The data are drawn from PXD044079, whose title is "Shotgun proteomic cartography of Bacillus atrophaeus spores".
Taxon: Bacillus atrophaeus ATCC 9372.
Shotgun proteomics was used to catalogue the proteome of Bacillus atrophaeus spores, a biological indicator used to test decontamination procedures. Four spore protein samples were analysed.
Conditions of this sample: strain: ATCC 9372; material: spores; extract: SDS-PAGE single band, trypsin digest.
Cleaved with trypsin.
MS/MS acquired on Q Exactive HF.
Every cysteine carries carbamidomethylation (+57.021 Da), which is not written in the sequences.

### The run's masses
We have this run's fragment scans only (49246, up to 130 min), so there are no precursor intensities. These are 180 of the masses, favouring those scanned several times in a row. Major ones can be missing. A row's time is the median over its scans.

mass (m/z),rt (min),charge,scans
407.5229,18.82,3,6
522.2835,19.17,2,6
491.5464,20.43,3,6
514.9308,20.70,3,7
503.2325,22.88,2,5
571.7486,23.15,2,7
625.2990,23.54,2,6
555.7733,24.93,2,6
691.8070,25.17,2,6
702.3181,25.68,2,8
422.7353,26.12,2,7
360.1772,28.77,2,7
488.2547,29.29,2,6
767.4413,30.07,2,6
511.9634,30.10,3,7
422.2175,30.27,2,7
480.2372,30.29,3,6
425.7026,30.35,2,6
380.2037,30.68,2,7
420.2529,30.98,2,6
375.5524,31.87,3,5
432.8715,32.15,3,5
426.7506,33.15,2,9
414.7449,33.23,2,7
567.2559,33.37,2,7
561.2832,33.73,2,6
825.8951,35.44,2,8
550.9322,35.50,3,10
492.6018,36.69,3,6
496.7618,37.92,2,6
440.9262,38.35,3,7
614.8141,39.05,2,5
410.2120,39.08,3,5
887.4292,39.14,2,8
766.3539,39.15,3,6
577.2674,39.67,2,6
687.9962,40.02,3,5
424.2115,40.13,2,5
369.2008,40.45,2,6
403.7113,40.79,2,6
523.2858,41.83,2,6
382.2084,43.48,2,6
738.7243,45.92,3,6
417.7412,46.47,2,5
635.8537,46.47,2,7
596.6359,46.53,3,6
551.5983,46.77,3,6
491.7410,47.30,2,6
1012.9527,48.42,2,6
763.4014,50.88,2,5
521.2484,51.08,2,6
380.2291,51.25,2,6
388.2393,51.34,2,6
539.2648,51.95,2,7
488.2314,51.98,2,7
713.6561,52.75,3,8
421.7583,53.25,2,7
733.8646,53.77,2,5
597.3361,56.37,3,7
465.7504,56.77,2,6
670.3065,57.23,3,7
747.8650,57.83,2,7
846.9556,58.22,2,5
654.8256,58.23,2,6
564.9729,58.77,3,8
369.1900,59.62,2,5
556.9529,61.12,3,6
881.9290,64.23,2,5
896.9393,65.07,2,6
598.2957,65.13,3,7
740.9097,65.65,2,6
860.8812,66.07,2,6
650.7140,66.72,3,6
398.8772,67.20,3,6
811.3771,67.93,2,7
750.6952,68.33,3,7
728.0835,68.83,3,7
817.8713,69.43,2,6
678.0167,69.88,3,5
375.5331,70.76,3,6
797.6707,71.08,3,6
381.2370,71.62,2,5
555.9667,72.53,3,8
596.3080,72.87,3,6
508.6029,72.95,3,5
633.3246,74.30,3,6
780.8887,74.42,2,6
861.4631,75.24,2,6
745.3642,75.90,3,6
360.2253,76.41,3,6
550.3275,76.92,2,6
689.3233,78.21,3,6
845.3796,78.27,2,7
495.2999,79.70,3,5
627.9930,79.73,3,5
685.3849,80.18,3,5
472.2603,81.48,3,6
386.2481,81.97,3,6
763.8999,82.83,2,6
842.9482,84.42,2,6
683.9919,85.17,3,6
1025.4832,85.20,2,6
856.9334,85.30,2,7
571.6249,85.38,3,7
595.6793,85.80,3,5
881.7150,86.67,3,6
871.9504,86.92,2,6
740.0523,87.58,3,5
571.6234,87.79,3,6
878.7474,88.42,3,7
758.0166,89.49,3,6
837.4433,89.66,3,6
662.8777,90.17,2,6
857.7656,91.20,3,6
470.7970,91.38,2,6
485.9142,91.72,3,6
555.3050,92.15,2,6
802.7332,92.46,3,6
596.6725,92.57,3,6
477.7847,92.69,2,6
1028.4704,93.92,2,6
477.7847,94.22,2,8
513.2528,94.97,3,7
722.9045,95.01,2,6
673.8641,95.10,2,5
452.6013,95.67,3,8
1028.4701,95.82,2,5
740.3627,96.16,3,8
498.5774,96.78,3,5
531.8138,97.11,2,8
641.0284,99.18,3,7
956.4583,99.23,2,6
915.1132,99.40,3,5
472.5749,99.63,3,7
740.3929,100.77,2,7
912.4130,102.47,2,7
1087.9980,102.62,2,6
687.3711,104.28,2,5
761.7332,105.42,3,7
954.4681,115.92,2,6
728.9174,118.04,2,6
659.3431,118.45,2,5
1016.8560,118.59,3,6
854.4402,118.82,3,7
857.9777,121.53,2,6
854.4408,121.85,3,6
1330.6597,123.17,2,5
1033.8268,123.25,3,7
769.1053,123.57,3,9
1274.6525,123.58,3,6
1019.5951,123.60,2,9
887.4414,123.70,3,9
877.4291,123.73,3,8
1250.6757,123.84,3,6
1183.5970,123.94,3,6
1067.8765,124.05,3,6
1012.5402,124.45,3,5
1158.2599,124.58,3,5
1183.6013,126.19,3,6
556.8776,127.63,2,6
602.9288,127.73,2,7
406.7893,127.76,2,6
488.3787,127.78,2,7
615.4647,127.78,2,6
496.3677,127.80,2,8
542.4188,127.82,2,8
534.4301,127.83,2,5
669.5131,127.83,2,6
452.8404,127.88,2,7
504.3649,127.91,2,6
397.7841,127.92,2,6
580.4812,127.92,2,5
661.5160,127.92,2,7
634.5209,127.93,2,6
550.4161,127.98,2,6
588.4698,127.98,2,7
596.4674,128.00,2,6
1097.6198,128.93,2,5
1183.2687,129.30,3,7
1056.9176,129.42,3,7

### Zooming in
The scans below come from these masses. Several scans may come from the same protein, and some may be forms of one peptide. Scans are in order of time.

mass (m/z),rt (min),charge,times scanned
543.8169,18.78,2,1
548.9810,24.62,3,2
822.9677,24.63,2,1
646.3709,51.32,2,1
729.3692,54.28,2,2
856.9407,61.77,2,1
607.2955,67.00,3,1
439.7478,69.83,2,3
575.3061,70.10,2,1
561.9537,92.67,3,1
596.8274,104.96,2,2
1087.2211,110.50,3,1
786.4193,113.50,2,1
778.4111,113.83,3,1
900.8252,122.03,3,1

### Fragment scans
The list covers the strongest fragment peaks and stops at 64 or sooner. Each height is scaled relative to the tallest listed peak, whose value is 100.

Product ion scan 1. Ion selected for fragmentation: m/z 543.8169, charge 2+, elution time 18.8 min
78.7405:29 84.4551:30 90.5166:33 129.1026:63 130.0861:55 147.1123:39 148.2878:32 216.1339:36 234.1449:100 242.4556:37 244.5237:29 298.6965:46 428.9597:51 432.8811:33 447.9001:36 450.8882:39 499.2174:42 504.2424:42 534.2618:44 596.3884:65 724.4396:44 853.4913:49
First choice: RIIAAAQESK (confidence 0.90)
Source protein: Inner spore coat protein (BATR1942_13715, A0ABM5M0W4)
Ions assigned: y1-H2O = 129.1026, y1-NH3 = 130.0861, y1 = 147.1123, y2-H2O = 216.1339, y2 = 234.1449, b6²⁺ = 298.6965, b6 = 596.3884, b7 = 724.4396, b8 = 853.4913

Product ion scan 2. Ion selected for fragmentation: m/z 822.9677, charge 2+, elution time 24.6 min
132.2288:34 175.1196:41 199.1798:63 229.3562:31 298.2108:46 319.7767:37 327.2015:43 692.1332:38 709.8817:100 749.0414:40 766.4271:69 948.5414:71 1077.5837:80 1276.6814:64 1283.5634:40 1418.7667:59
First choice: IIAAAQESKTETVKR (confidence 0.99)
Source protein: Inner spore coat protein (BATR1942_13715, A0ABM5M0W4)
Ions assigned: y1 = 175.1196, a2 = 199.1798, b3 = 298.2108, IAAA internal = 327.2015, y13²⁺ = 709.8817, y14²⁺ = 766.4271, y8 = 948.5414, y9 = 1077.5837, y11 = 1276.6814, y13 = 1418.7667

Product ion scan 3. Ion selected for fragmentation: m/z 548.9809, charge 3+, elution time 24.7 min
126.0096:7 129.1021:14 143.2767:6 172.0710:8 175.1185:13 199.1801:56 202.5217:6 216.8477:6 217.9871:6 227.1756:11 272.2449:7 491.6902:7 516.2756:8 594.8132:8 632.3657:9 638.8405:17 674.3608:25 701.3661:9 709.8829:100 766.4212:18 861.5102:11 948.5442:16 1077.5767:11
The same neutral mass as scan 2, at another charge and at about the same time. The peaks in common include that scan's y1, y8, y9, y13²⁺ and y14²⁺.
First choice: IIAAAQESKTETVKR (confidence 0.99)
Source protein: Inner spore coat protein (BATR1942_13715, A0ABM5M0W4)
Ions assigned: y1 = 175.1185, a2 = 199.1801, b2 = 227.1756, y10-NH3²⁺ = 594.8132, y5 = 632.3657, y11²⁺ = 638.8405, y12²⁺ = 674.3608, y13-NH3²⁺ = 701.3661, y13²⁺ = 709.8829, y14²⁺ = 766.4212, y7 = 861.5102, y8 = 948.5442, y9 = 1077.5767

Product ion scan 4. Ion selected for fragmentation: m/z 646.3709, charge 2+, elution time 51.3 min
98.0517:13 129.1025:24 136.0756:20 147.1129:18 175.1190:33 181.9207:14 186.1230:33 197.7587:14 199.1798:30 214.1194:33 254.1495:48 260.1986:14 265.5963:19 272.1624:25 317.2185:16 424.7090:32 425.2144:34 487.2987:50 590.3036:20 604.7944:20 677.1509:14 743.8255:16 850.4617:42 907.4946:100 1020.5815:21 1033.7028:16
First choice: ISAIGTYVPSKR (confidence 0.90)
Source protein: Beta-ketoacyl-[acyl-carrier-protein] synthase III (fabH, A0ABN3Z6N6)
Ions assigned: Imm-Y = 136.0756, y1 = 175.1190, b3-H2O = 254.1495, b3 = 272.1624, y4 = 487.2987, y7 = 850.4617, y8 = 907.4946, y9 = 1020.5815

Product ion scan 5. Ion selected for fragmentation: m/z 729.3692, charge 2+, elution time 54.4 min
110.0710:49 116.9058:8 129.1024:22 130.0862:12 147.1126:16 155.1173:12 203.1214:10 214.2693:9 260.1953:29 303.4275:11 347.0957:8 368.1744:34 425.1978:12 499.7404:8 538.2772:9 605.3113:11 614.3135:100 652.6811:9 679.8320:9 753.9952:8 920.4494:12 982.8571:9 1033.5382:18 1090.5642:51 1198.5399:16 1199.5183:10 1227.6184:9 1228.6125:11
First choice: VMHGLETTEAELK (confidence 0.99)
Source protein: Bis(5'-nucleosyl)-tetraphosphatase PrpE [asymmetrical] (prpE, A0ABM5LV79)
Ions assigned: Imm-H = 110.0710, y1-H2O = 129.1024, y1-NH3 = 130.0862, y1 = 147.1126, a2 = 203.1214, y2 = 260.1953, b3 = 368.1744, b4 = 425.1978, b9²⁺ = 499.7404, b5 = 538.2772, y11-H2O²⁺ = 605.3113, y11²⁺ = 614.3135, y12²⁺ = 679.8320, y8 = 920.4494, y9 = 1033.5382, y10 = 1090.5642, b11 = 1198.5399, y11 = 1227.6184, y11 isotope = 1228.6125

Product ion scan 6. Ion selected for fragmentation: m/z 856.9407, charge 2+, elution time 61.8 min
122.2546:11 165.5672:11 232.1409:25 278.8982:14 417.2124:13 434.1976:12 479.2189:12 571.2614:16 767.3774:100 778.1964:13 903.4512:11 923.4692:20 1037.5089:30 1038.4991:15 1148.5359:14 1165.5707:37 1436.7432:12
First choice: LGYTIQNGVPVHSDGR (confidence 0.90)
Source protein: Bis(5'-nucleosyl)-tetraphosphatase PrpE [asymmetrical] (prpE, A0ABM5LV79)
Ions assigned: y2 = 232.1409, b4-H2O = 417.2124, y4 = 434.1976, y5 = 571.2614, y7 = 767.3774, y9 = 923.4692, y10 = 1037.5089, y11-NH3 = 1148.5359, y11 = 1165.5707

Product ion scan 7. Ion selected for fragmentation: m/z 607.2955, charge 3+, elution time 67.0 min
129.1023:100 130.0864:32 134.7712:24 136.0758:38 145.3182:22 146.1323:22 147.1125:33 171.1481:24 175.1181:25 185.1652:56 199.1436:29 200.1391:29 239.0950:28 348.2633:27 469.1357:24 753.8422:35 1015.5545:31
First choice: no peptide assigned

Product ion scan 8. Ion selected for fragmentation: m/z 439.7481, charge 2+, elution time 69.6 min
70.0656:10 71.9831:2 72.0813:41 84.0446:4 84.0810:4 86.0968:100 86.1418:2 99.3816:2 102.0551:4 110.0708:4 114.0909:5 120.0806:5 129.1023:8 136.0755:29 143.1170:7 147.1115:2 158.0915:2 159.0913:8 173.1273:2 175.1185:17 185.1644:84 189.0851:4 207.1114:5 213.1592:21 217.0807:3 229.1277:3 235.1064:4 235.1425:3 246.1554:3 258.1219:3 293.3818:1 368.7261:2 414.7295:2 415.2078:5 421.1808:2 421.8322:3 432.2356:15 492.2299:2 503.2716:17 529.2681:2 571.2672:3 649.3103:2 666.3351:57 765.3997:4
First choice: LVYAWAR (confidence 0.99)
Source protein: L-aspartate/L-glutamate permease (BATR1942_15180, A0ABN3ZE36)
Ions assigned: Imm-V = 72.0813, Imm-L/I = 86.0968, Imm-Y = 136.0755, y1-NH3 = 158.0915, Imm-W = 159.0913, y1 = 175.1185, a2 = 185.1644, YA-CO internal = 207.1114, b2 = 213.1592, y2-NH3 = 229.1277, YA internal = 235.1064, y2 = 246.1554, AW internal = 258.1219, y3-NH3 = 415.2078, y3 = 432.2356, y4 = 503.2716, y5-NH3 = 649.3103, y5 = 666.3351, y6 = 765.3997

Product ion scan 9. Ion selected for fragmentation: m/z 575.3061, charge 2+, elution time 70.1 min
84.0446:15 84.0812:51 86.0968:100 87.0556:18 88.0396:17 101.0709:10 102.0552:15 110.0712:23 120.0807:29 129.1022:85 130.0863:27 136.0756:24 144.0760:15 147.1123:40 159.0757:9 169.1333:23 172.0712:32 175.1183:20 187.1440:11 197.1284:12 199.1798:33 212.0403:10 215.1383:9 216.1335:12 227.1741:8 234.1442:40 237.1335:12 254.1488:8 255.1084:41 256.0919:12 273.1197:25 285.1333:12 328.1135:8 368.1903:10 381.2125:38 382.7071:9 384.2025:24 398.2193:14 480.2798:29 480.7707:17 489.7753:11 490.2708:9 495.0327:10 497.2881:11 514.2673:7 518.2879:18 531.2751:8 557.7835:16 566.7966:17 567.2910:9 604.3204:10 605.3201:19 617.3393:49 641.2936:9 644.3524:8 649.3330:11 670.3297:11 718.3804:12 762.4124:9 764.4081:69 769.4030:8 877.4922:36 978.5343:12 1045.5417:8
First choice: NGTLFHVFSK (confidence 0.99)
Source protein: L-aspartate/L-glutamate permease (BATR1942_15180, A0ABN3ZE36)
Ions assigned: Imm-K-NH3 = 84.0812, Imm-L/I = 86.0968, a1 = 87.0556, Imm-H = 110.0712, Imm-F = 120.0807, y1-H2O = 129.1022, y1-NH3 = 130.0863, a2 = 144.0760, y1 = 147.1123, GT internal = 159.0757, b2 = 172.0712, TL-CO internal = 187.1440, TL-H2O internal = 197.1284, TL internal = 215.1383, y2-H2O = 216.1335, y2 = 234.1442, HV internal = 237.1335, b3-H2O = 255.1084, b3-NH3 = 256.0919, b3 = 273.1197, FH internal = 285.1333, b4-H2O = 368.1903, y3 = 381.2125, y6²⁺ = 382.7071, FHV internal = 384.2025, LFH internal = 398.2193, y4 = 480.2798, y8-H2O²⁺ = 480.7707, y8²⁺ = 489.7753, LFHV internal = 497.2881, y9²⁺ = 518.2879, prec-NH3²⁺ = 566.7966, y5 = 617.3393, b6 = 670.3297, y6 = 764.4081, b7 = 769.4030, y7 = 877.4922, y8 = 978.5343

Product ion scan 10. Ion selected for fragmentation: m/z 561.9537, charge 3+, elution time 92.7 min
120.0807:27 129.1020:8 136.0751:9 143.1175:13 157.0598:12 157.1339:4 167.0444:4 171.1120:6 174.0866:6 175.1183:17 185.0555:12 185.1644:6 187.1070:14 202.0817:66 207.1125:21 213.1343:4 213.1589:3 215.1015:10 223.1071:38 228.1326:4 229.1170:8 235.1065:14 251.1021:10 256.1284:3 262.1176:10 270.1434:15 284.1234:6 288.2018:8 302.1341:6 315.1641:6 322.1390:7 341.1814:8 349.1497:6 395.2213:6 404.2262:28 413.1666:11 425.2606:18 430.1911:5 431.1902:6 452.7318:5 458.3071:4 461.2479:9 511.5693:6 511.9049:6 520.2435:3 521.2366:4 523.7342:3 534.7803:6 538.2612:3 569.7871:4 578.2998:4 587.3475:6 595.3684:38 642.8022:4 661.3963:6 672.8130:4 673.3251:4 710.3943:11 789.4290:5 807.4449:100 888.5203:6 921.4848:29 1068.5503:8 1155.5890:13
First choice: SNLDVSFNPDGIHIR (confidence 0.99)
Source protein: Inner spore coat protein (BATR1942_13715, A0ABM5M0W4)
Ions assigned: Imm-F = 120.0807, GI-CO internal = 143.1175, GI internal = 171.1120, a2 = 174.0866, y1 = 175.1183, b2-NH3 = 185.0555, VS internal = 187.1070, b2 = 202.0817, SF-CO internal = 207.1125, y3²⁺ = 213.1343, DV internal = 215.1015, NL internal = 228.1326, LD internal = 229.1170, SF internal = 235.1065, FN internal = 262.1176, DVS-H2O internal = 284.1234, y2 = 288.2018, DVS internal = 302.1341, b3 = 315.1641, SFN internal = 349.1497, y7-H2O²⁺ = 395.2213, y7²⁺ = 404.2262, b4-NH3 = 413.1666, y3 = 425.2606, b4 = 430.1911, y8-NH3²⁺ = 452.7318, y8²⁺ = 461.2479, y9²⁺ = 534.7803, y10-NH3²⁺ = 569.7871, y10²⁺ = 578.2998, y5 = 595.3684, y6 = 710.3943, y7-H2O = 789.4290, y7 = 807.4449, y8 = 921.4848, y9 = 1068.5503, y10 = 1155.5890

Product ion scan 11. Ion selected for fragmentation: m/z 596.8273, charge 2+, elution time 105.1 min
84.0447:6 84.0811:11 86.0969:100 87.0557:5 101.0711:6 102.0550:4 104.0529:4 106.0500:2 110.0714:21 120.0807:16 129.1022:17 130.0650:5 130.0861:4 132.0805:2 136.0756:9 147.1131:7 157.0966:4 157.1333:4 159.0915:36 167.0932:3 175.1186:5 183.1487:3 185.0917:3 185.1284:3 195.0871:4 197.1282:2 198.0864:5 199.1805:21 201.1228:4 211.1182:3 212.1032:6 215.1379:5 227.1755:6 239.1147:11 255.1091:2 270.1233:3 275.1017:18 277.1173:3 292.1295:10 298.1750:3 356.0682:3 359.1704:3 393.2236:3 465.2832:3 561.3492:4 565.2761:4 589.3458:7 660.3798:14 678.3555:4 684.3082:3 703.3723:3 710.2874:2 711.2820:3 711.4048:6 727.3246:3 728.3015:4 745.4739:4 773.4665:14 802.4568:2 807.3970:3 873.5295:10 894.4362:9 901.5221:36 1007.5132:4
First choice: SRFVVALQWS (confidence 0.99)
Source protein: Inner spore coat protein (BATR1942_13715, A0ABM5M0W4)
Ions assigned: Imm-Q-NH3 = 84.0447, Imm-L/I = 86.0969, Imm-Q = 101.0711, y1 = 106.0500, Imm-F = 120.0807, AL-CO internal = 157.1333, Imm-W = 159.0915, AL internal = 185.1284, y2 = 292.1295, a5 = 561.3492, b5 = 589.3458, b6 = 660.3798, y6 = 703.3723, a7 = 745.4739, b7 = 773.4665, y7 = 802.4568, a8 = 873.5295, b8 = 901.5221

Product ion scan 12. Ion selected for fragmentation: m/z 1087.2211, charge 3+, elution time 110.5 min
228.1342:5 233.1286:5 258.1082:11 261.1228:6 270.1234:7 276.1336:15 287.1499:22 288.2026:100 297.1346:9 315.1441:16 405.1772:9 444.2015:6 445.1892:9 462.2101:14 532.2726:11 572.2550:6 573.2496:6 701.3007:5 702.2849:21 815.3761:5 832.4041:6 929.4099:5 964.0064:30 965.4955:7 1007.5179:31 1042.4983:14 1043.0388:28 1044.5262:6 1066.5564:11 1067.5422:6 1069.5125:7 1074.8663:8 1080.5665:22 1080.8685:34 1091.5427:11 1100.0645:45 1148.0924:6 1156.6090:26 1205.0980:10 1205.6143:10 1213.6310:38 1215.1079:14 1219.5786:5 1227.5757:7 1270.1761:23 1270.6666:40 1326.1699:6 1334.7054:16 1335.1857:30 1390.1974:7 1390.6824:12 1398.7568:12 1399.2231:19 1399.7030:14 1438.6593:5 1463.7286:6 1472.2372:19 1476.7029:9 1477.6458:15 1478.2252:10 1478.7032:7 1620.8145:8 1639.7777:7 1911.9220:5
First choice: no peptide assigned

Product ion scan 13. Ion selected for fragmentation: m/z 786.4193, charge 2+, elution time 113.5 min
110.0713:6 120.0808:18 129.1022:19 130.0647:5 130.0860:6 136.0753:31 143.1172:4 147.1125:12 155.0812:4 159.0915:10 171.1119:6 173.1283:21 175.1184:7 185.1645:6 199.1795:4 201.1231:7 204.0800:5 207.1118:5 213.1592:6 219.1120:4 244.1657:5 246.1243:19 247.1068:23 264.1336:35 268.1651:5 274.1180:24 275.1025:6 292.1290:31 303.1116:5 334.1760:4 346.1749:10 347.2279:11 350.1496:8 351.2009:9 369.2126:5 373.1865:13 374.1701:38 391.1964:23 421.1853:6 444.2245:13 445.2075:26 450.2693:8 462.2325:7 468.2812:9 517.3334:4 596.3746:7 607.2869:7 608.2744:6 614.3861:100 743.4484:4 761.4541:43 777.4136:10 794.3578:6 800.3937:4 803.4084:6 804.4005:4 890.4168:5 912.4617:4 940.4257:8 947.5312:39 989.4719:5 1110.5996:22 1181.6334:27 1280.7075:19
First choice: QYVAYWFPGLTVK (confidence 0.99)
Source protein: L-aspartate/L-glutamate permease (BATR1942_15180, A0ABN3ZE36)
Ions assigned: Imm-F = 120.0808, y1-H2O = 129.1022, y1-NH3 = 130.0860, Imm-Y = 136.0753, VA-CO internal = 143.1172, y1 = 147.1125, PG internal = 155.0812, Imm-W = 159.0915, VA internal = 171.1119, TV-CO internal = 173.1283, TV internal = 201.1231, a2 = 264.1336, PGL internal = 268.1651, b2-H2O = 274.1180, b2-NH3 = 275.1025, b2 = 292.1290, YVA internal = 334.1760, y3 = 347.2279, YW internal = 350.1496, PGLT internal = 369.2126, b3-H2O = 373.1865, b3-NH3 = 374.1701, b3 = 391.1964, AYW internal = 421.1853, b4-H2O = 444.2245, b4-NH3 = 445.2075, b4 = 462.2325, PGLTV internal = 468.2812, y5 = 517.3334, y6-H2O = 596.3746, b5-H2O = 607.2869, b5-NH3 = 608.2744, y6 = 614.3861, y7-H2O = 743.4484, y7 = 761.4541, prec-H2O²⁺ = 777.4136, b7-H2O = 940.4257, y8 = 947.5312, y9 = 1110.5996, y10 = 1181.6334, y11 = 1280.7075

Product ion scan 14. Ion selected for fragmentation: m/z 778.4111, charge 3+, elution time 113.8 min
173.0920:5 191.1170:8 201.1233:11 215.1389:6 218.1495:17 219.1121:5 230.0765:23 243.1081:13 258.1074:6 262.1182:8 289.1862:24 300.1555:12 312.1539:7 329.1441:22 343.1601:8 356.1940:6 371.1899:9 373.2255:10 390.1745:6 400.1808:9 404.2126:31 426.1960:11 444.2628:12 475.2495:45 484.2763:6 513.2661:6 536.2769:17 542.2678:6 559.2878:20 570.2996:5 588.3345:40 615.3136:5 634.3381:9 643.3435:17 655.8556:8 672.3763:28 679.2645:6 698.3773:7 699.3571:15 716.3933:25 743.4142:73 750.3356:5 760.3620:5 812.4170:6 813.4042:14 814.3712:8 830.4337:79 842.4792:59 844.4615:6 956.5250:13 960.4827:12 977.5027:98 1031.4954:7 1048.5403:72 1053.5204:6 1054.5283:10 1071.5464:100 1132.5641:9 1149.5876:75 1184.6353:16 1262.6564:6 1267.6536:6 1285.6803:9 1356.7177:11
First choice: KMLADLAVNDLTAFNQLADAAK (confidence 0.99)
Source protein: Large ribosomal subunit protein bL20 (rplT, A0ABM5LZP4)
Ions assigned: TA internal = 173.0920, AF-CO internal = 191.1170, y2-NH3 = 201.1233, LT internal = 215.1389, y2 = 218.1495, AF internal = 219.1121, ND internal = 230.0765, NQ internal = 243.1081, ADA internal = 258.1074, FN internal = 262.1182, y3 = 289.1862, LAD internal = 300.1555, VND internal = 329.1441, NDL internal = 343.1601, NQL internal = 356.1940, ADLA internal = 371.1899, b3 = 373.2255, FNQ internal = 390.1745, AVND internal = 400.1808, y4 = 404.2126, b4 = 444.2628, y5 = 475.2495, b10²⁺ = 536.2769, b5-NH3 = 542.2678, b5 = 559.2878, y6 = 588.3345, b12-H2O²⁺ = 634.3381, b12²⁺ = 643.3435, b6 = 672.3763, y7-H2O = 698.3773, y7 = 716.3933, b7 = 743.4142, y8-H2O = 812.4170, y8-NH3 = 813.4042, y8 = 830.4337, b8 = 842.4792, b9 = 956.5250, y9-NH3 = 960.4827, y9 = 977.5027, y10 = 1048.5403, b10-NH3 = 1054.5283, b10 = 1071.5464, y11-NH3 = 1132.5641, y11 = 1149.5876, b11 = 1184.6353, b12 = 1285.6803, b13 = 1356.7177

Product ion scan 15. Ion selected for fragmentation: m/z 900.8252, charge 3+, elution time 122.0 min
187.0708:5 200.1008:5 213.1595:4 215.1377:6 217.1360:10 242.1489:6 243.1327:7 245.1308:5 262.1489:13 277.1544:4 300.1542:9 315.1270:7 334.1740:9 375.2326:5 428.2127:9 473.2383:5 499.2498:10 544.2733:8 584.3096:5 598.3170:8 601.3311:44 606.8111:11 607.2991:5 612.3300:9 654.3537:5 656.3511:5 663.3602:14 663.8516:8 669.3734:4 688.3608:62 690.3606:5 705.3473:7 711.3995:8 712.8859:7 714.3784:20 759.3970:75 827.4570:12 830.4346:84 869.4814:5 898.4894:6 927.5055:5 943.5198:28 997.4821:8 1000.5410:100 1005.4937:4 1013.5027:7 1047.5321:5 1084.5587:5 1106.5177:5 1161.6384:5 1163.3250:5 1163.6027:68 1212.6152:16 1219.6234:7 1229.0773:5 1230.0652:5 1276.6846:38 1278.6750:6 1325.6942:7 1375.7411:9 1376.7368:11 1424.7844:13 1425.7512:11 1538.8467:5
First choice: SAKDAAGLLADAQLVIYGIAASPELSR (confidence 0.99)
Source protein: Inner spore coat protein (BATR1942_13715, A0ABM5M0W4)
Ions assigned: DA internal = 187.0708, AQ internal = 200.1008, LV internal = 213.1595, EL-CO internal = 215.1377, QL internal = 242.1489, EL internal = 243.1327, y2 = 262.1489, IY internal = 277.1544, LAD internal = 300.1542, DAQ internal = 315.1270, IYG internal = 334.1740, y3 = 375.2326, DAQL internal = 428.2127, b5 = 473.2383, b6 = 544.2733, y5-NH3 = 584.3096, y5 = 601.3311, b13²⁺ = 606.8111, b14-H2O²⁺ = 654.3537, b14²⁺ = 663.3602, y6 = 688.3608, b15²⁺ = 712.8859, b8 = 714.3784, y7 = 759.3970, b9 = 827.4570, y8 = 830.4346, b10 = 898.4894, b19-NH3²⁺ = 927.5055, y9 = 943.5198, y10 = 1000.5410, b12 = 1084.5587, y11 = 1163.6027, b13 = 1212.6152, y12 = 1276.6846, b14 = 1325.6942, y13 = 1375.7411, y13 isotope = 1376.7368, b15 = 1424.7844

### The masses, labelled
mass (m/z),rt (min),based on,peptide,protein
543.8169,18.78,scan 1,RIIAAAQESK,Inner spore coat protein (A0ABM5M0W4)
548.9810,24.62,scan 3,IIAAAQESKTETVKR,Inner spore coat protein (A0ABM5M0W4)
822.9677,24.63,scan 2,IIAAAQESKTETVKR,Inner spore coat protein (A0ABM5M0W4)
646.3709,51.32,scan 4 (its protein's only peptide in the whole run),ISAIGTYVPSKR,fabH (rests on one peptide)
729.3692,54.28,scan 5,VMHGLETTEAELK,prpE
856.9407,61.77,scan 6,LGYTIQNGVPVHSDGR,prpE
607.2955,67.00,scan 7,unlabelled,-
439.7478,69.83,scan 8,LVYAWAR,L-aspartate/L-glutamate permease (A0ABN3ZE36)
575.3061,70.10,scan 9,NGTLFHVFSK,L-aspartate/L-glutamate permease (A0ABN3ZE36)
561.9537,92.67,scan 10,SNLDVSFNPDGIHIR,Inner spore coat protein (A0ABM5M0W4)
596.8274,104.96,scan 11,SRFVVALQWS,Inner spore coat protein (A0ABM5M0W4)
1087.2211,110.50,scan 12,unlabelled,-
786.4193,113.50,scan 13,QYVAYWFPGLTVK,L-aspartate/L-glutamate permease (A0ABN3ZE36)
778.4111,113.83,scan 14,KMLADLAVNDLTAFNQLADAAK,rplT
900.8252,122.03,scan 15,SAKDAAGLLADAQLVIYGIAASPELSR,Inner spore coat protein (A0ABM5M0W4)

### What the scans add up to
- Scans 1, 2, 3, 10, 11 and 15: 5 peptides of Inner spore coat protein (BATR1942_13715, A0ABM5M0W4). These scans cover residues 39-81, 90-104 and 110-119 of its 119 residues.
- Scans 5 and 6: 2 peptides of Bis(5'-nucleosyl)-tetraphosphatase PrpE [asymmetrical] (prpE, A0ABM5LV79). These scans cover residues 23-38 and 91-103 of its 244 residues.
- Scans 8, 9 and 13: 3 peptides of L-aspartate/L-glutamate permease (BATR1942_15180, A0ABN3ZE36). These scans cover residues 112-124 and 316-332 of its 520 residues.